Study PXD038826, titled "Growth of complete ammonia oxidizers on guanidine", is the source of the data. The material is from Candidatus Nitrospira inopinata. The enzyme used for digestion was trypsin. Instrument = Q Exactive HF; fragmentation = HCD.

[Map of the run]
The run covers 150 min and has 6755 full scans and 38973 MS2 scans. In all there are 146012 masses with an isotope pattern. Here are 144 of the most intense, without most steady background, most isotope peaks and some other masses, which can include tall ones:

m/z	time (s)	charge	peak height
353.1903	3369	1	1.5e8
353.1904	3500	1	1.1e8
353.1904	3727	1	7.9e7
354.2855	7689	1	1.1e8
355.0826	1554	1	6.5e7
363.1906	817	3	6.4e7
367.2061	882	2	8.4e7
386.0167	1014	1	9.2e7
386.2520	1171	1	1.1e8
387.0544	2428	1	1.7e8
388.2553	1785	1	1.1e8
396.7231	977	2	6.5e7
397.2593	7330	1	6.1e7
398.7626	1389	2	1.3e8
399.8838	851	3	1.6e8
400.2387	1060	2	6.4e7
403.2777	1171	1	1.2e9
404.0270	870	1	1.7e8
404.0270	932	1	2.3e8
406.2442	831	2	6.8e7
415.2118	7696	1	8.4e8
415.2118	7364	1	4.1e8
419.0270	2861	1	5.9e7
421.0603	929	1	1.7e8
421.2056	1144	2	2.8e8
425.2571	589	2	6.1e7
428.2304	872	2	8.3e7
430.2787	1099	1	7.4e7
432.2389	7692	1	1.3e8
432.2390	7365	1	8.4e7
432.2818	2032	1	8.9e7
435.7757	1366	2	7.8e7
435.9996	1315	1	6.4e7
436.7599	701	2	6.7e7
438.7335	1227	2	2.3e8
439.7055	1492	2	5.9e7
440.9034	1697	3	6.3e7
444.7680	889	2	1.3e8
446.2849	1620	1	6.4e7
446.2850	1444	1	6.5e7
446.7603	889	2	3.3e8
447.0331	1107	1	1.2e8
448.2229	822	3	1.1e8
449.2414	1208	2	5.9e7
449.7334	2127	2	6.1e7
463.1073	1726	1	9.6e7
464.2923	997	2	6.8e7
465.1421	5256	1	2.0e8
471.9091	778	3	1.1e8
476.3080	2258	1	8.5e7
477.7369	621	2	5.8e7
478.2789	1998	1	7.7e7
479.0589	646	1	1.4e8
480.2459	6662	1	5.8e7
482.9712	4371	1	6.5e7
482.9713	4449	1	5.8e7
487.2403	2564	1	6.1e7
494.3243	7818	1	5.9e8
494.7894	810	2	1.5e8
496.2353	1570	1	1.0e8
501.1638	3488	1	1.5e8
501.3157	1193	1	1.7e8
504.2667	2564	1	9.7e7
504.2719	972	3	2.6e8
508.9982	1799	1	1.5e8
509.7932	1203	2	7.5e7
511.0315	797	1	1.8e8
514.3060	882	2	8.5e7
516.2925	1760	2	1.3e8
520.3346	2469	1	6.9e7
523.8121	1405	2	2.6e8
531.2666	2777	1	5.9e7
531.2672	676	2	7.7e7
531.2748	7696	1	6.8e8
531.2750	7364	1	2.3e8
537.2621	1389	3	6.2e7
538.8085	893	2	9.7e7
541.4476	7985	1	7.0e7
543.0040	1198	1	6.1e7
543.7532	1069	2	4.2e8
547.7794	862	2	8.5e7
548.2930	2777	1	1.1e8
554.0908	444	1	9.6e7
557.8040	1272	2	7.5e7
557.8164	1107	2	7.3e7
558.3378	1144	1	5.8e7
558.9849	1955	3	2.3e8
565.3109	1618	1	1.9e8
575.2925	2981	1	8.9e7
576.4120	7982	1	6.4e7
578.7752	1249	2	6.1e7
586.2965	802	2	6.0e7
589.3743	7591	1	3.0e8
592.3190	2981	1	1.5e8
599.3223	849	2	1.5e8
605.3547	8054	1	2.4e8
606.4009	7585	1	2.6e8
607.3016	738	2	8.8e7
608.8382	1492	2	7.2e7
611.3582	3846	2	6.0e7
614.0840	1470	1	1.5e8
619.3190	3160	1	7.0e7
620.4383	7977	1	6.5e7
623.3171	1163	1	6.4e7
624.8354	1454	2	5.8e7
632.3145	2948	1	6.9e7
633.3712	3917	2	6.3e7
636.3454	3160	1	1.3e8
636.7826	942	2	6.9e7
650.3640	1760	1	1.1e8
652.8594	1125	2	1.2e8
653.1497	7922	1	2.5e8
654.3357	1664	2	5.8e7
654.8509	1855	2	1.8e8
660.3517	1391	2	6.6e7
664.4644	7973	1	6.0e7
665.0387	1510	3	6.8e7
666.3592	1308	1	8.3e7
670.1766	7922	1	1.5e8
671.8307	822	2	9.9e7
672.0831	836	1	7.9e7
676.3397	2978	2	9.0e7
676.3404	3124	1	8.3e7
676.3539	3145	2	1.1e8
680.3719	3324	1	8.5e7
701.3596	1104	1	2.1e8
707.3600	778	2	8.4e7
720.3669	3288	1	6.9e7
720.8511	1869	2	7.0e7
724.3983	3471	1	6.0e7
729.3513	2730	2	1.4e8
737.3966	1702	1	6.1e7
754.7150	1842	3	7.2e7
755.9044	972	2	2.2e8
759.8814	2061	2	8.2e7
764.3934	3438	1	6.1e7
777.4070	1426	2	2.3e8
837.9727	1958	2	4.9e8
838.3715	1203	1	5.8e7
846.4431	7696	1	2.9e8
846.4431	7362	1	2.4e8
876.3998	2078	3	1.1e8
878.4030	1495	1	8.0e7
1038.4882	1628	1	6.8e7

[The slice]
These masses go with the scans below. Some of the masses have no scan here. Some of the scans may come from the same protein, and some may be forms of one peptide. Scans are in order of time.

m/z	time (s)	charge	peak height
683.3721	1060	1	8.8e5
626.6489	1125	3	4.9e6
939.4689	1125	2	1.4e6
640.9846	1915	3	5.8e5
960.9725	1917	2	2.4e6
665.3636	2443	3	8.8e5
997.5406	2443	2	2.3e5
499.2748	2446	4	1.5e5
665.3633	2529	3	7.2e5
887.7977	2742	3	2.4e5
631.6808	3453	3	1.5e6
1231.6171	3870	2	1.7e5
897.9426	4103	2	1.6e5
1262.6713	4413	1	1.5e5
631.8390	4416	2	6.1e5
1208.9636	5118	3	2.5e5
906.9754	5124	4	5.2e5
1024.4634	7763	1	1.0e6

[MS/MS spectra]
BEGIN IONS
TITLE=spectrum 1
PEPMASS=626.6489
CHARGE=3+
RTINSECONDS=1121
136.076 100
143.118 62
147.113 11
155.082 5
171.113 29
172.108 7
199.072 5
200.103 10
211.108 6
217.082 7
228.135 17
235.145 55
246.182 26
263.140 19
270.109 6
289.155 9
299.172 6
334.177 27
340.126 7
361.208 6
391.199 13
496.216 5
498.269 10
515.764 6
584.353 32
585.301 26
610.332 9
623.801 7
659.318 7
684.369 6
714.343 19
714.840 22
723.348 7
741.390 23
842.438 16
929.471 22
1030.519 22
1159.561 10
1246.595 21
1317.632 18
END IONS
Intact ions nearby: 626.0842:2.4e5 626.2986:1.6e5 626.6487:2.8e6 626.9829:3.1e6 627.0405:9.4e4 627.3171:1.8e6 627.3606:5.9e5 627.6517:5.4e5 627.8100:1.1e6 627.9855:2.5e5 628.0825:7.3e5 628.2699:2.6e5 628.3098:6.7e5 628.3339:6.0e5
Marked peaks:
y1 +K	147.113
y2 +V	246.182
y3 +D	361.208
y4 +H	498.269
y5 +S	585.301
y6 +V	684.369
y7 +G	741.390
y8 +T	842.438
y9 +S	929.471
y10 +T	1030.519
y10^2+	515.764
y11 +E	1159.561
y12 +S	1246.595
y12^2+	623.801
y13 +A	1317.632
y13^2+	659.318
y14^2+ +Q	723.348
b2 +AV	171.113
b3 +Y	334.177
y14-H2O^2+	714.343
y14-NH3^2+	714.840
a2	143.118
internal-QA-CO	172.108
internal-SE-H2O	199.072
internal-QA	200.103
internal-SE	217.082
internal-VQ	228.135
internal-VY-CO	235.145
internal-VY	263.140
internal-VQA	299.172
internal-SHD	340.126
internal-YVQ	391.199
imm(Y)	136.076
Call: AVYVQASETSTGVSHDVK (prob. 0.99)
From: Soluble hydrogenase, small subunit (NITINOP_2642, A0A0S4KWQ8, Candidatus Nitrospira)

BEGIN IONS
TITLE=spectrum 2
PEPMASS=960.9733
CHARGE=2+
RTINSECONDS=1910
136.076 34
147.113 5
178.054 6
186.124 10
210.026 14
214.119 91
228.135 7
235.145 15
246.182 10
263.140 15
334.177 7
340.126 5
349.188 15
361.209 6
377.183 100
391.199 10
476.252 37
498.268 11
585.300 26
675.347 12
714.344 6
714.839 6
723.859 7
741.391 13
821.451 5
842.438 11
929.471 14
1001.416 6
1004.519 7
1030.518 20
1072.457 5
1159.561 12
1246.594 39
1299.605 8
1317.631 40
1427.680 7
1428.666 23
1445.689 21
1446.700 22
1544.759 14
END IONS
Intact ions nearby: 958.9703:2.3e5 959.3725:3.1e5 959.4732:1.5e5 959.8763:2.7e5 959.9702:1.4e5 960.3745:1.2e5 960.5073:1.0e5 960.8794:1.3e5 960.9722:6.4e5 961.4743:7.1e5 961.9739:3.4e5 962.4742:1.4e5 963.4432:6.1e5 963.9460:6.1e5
Relative to scan 1, the neutral mass is about 43.01 Da heavier. Shared peaks include scan 1's y5, y7, y8, y9, y10, y11, y12 and y13. Moved by the same mass: scan 1's b2 to 214.119, b3 to 377.183.
Marked peaks:
y1 +K	147.113
y2 +V	246.182
y3 +D	361.209
y4 +H	498.268
y5 +S	585.300
y7 +GV	741.391
y8 +T	842.438
y9 +S	929.471
y10 +T	1030.518
y11 +E	1159.561
y12 +S	1246.594
y13 +A	1317.631
y14 +Q	1445.689
y15 +V	1544.759
b2 +[+43.0058]-AV	214.119
b3 +Y	377.183
b4 +V	476.252
b6 +QA	675.347
y14-H2O	1427.680
y14-NH3	1428.666
y14-H2O^2+	714.344
y14-NH3^2+	714.839
a2	186.124
a3	349.188
internal-VQ	228.135
internal-VY-CO	235.145
internal-VY	263.140
internal-SHD	340.126
internal-YVQ	391.199
imm(Y)	136.076
y14 13C	1446.700
Call: [+43.0058]-AVYVQASETSTGVSHDVK (prob. 0.90)
From: Soluble hydrogenase, small subunit (NITINOP_2642, A0A0S4KWQ8, Candidatus Nitrospira)

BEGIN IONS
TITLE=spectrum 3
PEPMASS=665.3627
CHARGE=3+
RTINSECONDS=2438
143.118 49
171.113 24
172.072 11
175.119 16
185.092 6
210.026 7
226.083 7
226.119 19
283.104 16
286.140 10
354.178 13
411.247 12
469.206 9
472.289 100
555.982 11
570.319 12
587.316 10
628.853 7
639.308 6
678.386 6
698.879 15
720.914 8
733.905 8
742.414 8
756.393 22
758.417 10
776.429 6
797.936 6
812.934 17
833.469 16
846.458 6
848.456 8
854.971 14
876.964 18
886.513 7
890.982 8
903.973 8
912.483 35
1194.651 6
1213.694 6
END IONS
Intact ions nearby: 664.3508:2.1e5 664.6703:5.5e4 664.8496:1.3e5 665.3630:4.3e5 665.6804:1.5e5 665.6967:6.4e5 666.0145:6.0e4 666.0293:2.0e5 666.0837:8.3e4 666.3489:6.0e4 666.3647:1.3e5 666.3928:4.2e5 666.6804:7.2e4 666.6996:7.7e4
Marked peaks:
y1 +R	175.119
y4 +PSI	472.289
y5 +D	587.316
y6 +K[+43.0058]	758.417
y7 +K	886.513
y11^2+	628.853
y12^2+ +V	678.386
y13^2+ +Q	742.414
y15^2+ +PQ	854.971
y15^3+	570.319
y16^2+ +D	912.483
b2 +AV	171.113
b3 +D	286.140
b6 +PQQ	639.308
y13-NH3^2+	733.905
y14-NH3^2+	797.936
y15-NH3^2+	846.458
y16-NH3^2+	903.973
a2	143.118
internal-PS	185.092
internal-PQ	226.119
internal-PQQ	354.178
internal-DPQQ	469.206
Call: AVDPQQVADALKK[+43.0058]DPSIR (prob. 0.85)
From: Soluble hydrogenase, small subunit (NITINOP_2642, A0A0S4KWQ8, Candidatus Nitrospira)

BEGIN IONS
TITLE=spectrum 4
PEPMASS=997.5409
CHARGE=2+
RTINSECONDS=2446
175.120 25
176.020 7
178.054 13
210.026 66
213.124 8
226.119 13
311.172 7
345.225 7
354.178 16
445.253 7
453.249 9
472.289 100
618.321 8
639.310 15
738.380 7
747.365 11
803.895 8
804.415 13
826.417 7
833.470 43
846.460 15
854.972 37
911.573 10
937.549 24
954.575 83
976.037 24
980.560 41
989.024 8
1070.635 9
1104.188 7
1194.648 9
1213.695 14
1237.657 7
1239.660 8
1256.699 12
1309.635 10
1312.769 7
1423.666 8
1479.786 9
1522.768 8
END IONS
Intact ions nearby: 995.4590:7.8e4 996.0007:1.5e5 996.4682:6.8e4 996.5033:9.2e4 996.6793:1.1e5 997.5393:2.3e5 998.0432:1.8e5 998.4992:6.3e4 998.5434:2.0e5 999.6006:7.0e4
Marked peaks:
y1 +R	175.120
y4 +PSI	472.289
y9	1070.635
y11 +AD	1256.699
y15^2+	854.972
b6	639.310
b7 +V	738.380
y15-NH3^2+	846.460
p-NH3^2+	989.024
internal-PQQ	354.178
internal-PQQV	453.249
Call: AVDPQQVADALKK[+43.0058]DPSIR (prob. 0.15); else AVDPQQVADALK[+43.0058]KDPSIR (prob. 0.10)
From: Soluble hydrogenase, small subunit (NITINOP_2642, A0A0S4KWQ8, Candidatus Nitrospira), if the peptide is right

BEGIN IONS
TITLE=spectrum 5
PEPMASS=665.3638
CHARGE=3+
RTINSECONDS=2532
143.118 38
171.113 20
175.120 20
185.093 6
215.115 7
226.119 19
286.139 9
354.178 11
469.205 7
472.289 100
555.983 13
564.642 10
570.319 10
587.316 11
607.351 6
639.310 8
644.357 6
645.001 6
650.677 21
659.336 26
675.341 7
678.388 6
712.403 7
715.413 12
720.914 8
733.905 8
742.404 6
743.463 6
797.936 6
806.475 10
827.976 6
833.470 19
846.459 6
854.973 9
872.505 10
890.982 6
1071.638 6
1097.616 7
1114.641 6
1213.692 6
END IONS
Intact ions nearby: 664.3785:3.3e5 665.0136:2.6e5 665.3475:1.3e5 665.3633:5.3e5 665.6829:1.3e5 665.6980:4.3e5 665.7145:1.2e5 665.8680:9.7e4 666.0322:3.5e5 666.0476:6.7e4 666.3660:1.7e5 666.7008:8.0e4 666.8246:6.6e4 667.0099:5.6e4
Marked peaks: none made
Call: no reliable match

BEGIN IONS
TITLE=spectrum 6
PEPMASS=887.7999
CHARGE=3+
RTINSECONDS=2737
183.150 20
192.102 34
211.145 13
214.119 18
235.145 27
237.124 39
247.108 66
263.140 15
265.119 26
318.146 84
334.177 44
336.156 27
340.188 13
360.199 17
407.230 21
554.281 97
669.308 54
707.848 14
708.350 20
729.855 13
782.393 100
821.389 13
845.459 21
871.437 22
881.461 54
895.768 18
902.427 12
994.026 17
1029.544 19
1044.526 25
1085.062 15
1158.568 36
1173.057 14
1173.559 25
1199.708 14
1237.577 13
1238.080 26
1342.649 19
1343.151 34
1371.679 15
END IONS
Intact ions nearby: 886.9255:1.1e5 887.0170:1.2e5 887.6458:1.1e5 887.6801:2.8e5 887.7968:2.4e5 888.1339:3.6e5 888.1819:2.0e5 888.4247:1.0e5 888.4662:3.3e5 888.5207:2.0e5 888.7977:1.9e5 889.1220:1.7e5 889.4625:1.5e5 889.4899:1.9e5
Marked peaks: none made
Call: no peptide assigned

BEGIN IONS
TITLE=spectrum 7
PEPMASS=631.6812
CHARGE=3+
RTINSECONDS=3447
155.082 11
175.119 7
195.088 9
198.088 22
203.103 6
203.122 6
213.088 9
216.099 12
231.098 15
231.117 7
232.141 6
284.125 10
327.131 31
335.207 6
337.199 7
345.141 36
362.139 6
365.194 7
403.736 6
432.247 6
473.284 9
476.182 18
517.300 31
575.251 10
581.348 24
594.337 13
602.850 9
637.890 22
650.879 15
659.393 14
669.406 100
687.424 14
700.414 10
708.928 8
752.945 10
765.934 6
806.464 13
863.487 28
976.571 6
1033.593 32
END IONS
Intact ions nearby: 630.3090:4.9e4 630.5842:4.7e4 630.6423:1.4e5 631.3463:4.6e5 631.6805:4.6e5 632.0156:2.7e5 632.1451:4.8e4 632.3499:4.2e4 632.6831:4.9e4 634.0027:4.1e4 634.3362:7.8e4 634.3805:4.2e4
Marked peaks:
y1 +R	175.119
y2 +G	232.141
y4 +QL	473.284
y6 +PV	669.406
y6^2+	335.207
y7 +H	806.464
y7^2+	403.736
y8 +G	863.487
y8^2+	432.247
y9 +L	976.571
y10 +G	1033.593
y10^2+	517.300
y11^2+ +K	581.348
y12^2+ +L	637.890
y13^2+ +V	687.424
internal-GH	195.088
internal-TE-CO	203.103
internal-TE-H2O	213.088
internal-TE	231.098
internal-GLGH	365.194
Call: AATEM[+15.9949]VLKGLGHPVQLGR (prob. 0.90)
From: Soluble hydrogenase, small subunit (NITINOP_2642, A0A0S4KWQ8, Candidatus Nitrospira)

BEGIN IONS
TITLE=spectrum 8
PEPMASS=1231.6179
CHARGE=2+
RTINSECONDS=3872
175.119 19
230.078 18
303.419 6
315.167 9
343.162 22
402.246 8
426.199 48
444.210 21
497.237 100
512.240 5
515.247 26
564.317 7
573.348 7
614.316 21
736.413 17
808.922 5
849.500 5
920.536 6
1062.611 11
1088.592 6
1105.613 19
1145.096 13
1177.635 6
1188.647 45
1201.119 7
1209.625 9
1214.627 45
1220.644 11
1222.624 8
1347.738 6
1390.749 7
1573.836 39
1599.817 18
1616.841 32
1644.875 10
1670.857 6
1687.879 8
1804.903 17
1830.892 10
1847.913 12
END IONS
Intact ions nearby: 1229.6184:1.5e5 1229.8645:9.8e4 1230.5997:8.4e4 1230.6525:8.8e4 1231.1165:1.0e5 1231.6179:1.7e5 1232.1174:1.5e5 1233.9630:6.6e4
Marked peaks:
y1 +R	175.119
y3 +NL	402.246
y9	1062.611
y10 +D	1177.635
y12 +GI	1347.738
y14 +PE	1573.836
y15 +A	1644.875
y16 +C[+57.0215]	1804.903
p-H2O^2+	1222.624
Call: SDALTAVC[+57.0215]APEGIDGQAIYKNLR (prob. 0.90)
From: Soluble hydrogenase, small subunit (NITINOP_2642, A0A0S4KWQ8, Candidatus Nitrospira)

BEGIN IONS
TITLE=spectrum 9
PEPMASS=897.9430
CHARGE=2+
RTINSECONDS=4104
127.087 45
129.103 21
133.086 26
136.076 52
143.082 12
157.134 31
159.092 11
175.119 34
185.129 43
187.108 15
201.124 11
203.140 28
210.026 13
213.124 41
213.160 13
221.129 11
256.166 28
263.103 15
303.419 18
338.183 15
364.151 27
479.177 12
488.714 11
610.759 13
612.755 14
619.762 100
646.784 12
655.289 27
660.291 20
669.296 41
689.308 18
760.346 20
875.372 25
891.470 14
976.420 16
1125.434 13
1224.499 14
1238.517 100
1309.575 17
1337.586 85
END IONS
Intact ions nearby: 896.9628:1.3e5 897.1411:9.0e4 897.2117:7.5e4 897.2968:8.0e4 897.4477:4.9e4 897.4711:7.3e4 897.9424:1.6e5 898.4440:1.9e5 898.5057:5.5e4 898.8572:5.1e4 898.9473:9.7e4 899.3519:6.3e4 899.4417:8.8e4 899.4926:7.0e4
Marked peaks:
y2 +LA	203.140
b2 +LS	201.124
b3 +H	338.183
b6 +MGY	689.308
b7 +A	760.346
b8 +D	875.372
b9 +T	976.420
b9^2+	488.714
b11 +FD	1238.517
b11^2+	619.762
b12 +V	1337.586
b12^2+	669.296
y2-H2O	185.129
y3-H2O	256.166
b11-H2O^2+	610.759
b12-H2O^2+	660.291
internal-AA	143.082
internal-VI	213.160
internal-FD	263.103
internal-DTF	364.151
internal-DTFD	479.177
imm(Y)	136.076
Call: LSHMGYADTFDVIAALA (prob. 0.99)
From: Soluble hydrogenase, small subunit (NITINOP_2642, A0A0S4KWQ8, Candidatus Nitrospira)

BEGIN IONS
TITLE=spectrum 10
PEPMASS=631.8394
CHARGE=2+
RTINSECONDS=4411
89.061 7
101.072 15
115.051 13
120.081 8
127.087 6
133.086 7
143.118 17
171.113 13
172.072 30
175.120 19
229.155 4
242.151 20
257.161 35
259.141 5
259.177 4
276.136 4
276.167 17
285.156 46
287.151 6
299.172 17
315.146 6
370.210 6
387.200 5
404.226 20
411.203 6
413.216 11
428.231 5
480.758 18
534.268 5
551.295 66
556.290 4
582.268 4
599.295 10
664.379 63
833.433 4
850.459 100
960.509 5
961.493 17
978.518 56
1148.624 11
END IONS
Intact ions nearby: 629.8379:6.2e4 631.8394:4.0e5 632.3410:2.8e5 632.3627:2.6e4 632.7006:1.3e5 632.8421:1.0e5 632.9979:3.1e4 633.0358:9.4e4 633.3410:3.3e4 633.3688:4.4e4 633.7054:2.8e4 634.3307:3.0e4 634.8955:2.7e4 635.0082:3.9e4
Marked peaks:
y1 +R	175.120
y2 +T	276.167
y3 +Q	404.226
y4 +F	551.295
y5 +L	664.379
y6 +W	850.459
y7 +Q	978.518
y9 +GL	1148.624
b1 +[+43.0058]-A	115.051
b2 +G	172.072
b3 +L	285.156
b4 +Q	413.216
b5 +W	599.295
y2-NH3	259.141
y3-NH3	387.200
y4-NH3	534.268
y6-NH3	833.433
y7-H2O	960.509
y7-NH3	961.493
y7-H2O^2+	480.758
b5-NH3	582.268
a3	257.161
internal-GL-CO	143.118
internal-GL	171.113
internal-LQ	242.151
internal-FQ	276.136
internal-QW-CO	287.151
internal-GLQ	299.172
internal-QW	315.146
internal-LQW	428.231
imm(Q)	101.072
imm(F)	120.081
Call: [+43.0058]-AGLQWLFQTR (prob. 0.90)
From: Soluble hydrogenase, small subunit (NITINOP_2642, A0A0S4KWQ8, Candidatus Nitrospira)

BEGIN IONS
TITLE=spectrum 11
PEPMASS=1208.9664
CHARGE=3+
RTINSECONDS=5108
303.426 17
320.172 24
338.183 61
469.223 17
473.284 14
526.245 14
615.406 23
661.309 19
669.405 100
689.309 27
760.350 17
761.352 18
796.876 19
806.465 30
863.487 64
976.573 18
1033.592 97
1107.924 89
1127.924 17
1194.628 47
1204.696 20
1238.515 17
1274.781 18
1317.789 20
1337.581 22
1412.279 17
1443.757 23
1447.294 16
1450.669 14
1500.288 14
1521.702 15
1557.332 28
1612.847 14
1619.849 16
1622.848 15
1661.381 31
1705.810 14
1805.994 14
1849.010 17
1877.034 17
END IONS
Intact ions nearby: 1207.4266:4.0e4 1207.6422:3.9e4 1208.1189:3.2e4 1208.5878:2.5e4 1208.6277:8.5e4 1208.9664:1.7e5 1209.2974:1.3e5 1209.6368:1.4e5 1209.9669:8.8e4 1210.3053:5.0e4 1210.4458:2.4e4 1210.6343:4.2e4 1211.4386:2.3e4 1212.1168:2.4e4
Relative to scan 9, the neutral mass is about 1830.01 Da heavier. Shared peaks include that scan's b3, b6, b7, b11 and b12.
Marked peaks:
y4	473.284
y6 +PV	669.405
y7 +H	806.465
y8 +G	863.487
y9 +L	976.573
y10 +G	1033.592
y11 +K[+43.0058]	1204.696
y12 +L	1317.789
y17	1849.010
b3 +LSH	338.183
b4 +M	469.223
b5 +G	526.245
b6 +Y	689.309
b7 +A	760.350
b11	1238.515
b12 +V	1337.581
b13 +I	1450.669
b14 +A	1521.702
b14^2+	761.352
b15^2+ +A	796.876
b3-H2O	320.172
a6	661.309
Call: LSHMGYADTFDVIAALAATEMVLK[+43.0058]GLGHPVQLGR (prob. 0.90)
From: Soluble hydrogenase, small subunit (NITINOP_2642, A0A0S4KWQ8, Candidatus Nitrospira)

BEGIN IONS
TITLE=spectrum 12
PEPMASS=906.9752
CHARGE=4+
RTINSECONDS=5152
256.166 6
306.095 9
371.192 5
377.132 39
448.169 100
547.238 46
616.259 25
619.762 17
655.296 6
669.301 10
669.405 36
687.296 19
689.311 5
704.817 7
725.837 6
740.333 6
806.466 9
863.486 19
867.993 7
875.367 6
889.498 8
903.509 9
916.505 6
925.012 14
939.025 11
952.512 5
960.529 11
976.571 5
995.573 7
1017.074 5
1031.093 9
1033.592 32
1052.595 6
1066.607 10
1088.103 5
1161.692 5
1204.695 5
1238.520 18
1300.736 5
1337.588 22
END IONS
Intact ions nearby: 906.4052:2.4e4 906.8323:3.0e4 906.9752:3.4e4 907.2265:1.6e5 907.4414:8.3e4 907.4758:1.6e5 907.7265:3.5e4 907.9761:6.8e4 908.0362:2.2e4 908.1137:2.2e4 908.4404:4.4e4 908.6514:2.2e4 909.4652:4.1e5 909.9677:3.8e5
Marked peaks:
y6	669.405
y7 +H	806.466
y8 +G	863.486
y9 +L	976.571
y10 +G	1033.592
y11 +K[+43.0058]	1204.695
y16^2+	889.498
y17^2+ +A	925.012
y18^2+ +A	960.529
y19^2+ +L	1017.074
y20^2+ +A	1052.595
y21^2+ +A	1088.103
b6	689.311
b8 +AD	875.367
b11 +TFD	1238.520
b11^2+	619.762
b12 +V	1337.588
b12^2+	669.301
b13^2+ +I	725.837
y17-NH3^2+	916.505
internal-IAA	256.166
Call: LSHMGYADTFDVIAALAATEMVLK[+43.0058]GLGHPVQLGR (prob. 0.35)
From: Soluble hydrogenase, small subunit (NITINOP_2642, A0A0S4KWQ8, Candidatus Nitrospira), if the peptide is right

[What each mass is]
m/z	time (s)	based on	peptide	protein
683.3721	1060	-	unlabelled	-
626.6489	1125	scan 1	AVYVQASETSTGVSHDVK	Soluble hydrogenase, small subunit (A0A0S4KWQ8)
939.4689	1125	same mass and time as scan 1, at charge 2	AVYVQASETSTGVSHDVK	Soluble hydrogenase, small subunit (A0A0S4KWQ8)
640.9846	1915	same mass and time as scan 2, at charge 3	[+43.0058]-AVYVQASETSTGVSHDVK	Soluble hydrogenase, small subunit (A0A0S4KWQ8)
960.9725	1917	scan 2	[+43.0058]-AVYVQASETSTGVSHDVK	Soluble hydrogenase, small subunit (A0A0S4KWQ8)
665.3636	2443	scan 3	AVDPQQVADALKK[+43.0058]DPSIR	Soluble hydrogenase, small subunit (A0A0S4KWQ8)
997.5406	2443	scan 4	AVDPQQVADALKK[+43.0058]DPSIR (only a guess)	Soluble hydrogenase, small subunit (A0A0S4KWQ8), if the peptide is right
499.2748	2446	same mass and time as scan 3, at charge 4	AVDPQQVADALKK[+43.0058]DPSIR	Soluble hydrogenase, small subunit (A0A0S4KWQ8)
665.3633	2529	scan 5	unlabelled	-
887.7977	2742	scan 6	unlabelled	-
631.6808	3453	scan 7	AATEM[+15.9949]VLKGLGHPVQLGR	Soluble hydrogenase, small subunit (A0A0S4KWQ8)
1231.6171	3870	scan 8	SDALTAVC[+57.0215]APEGIDGQAIYKNLR	Soluble hydrogenase, small subunit (A0A0S4KWQ8)
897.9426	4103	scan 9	LSHMGYADTFDVIAALA	Soluble hydrogenase, small subunit (A0A0S4KWQ8)
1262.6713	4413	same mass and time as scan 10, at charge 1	[+43.0058]-AGLQWLFQTR	Soluble hydrogenase, small subunit (A0A0S4KWQ8)
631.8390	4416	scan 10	[+43.0058]-AGLQWLFQTR	Soluble hydrogenase, small subunit (A0A0S4KWQ8)
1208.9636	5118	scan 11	LSHMGYADTFDVIAALAATEMVLK[+43.0058]GLGHPVQLGR	Soluble hydrogenase, small subunit (A0A0S4KWQ8)
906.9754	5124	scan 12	LSHMGYADTFDVIAALAATEMVLK[+43.0058]GLGHPVQLGR (only a guess)	Soluble hydrogenase, small subunit (A0A0S4KWQ8), if the peptide is right
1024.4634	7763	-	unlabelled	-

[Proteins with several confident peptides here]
- Scans 1, 2, 3, 7, 8, 9, 10 and 11: 7 peptides of Soluble hydrogenase, small subunit (NITINOP_2642, A0A0S4KWQ8, Candidatus Nitrospira). These scans cover residues 43-52, 113-148, 292-314 and 335-368 of its 380 residues. Scans 4 and 12 may belong here too.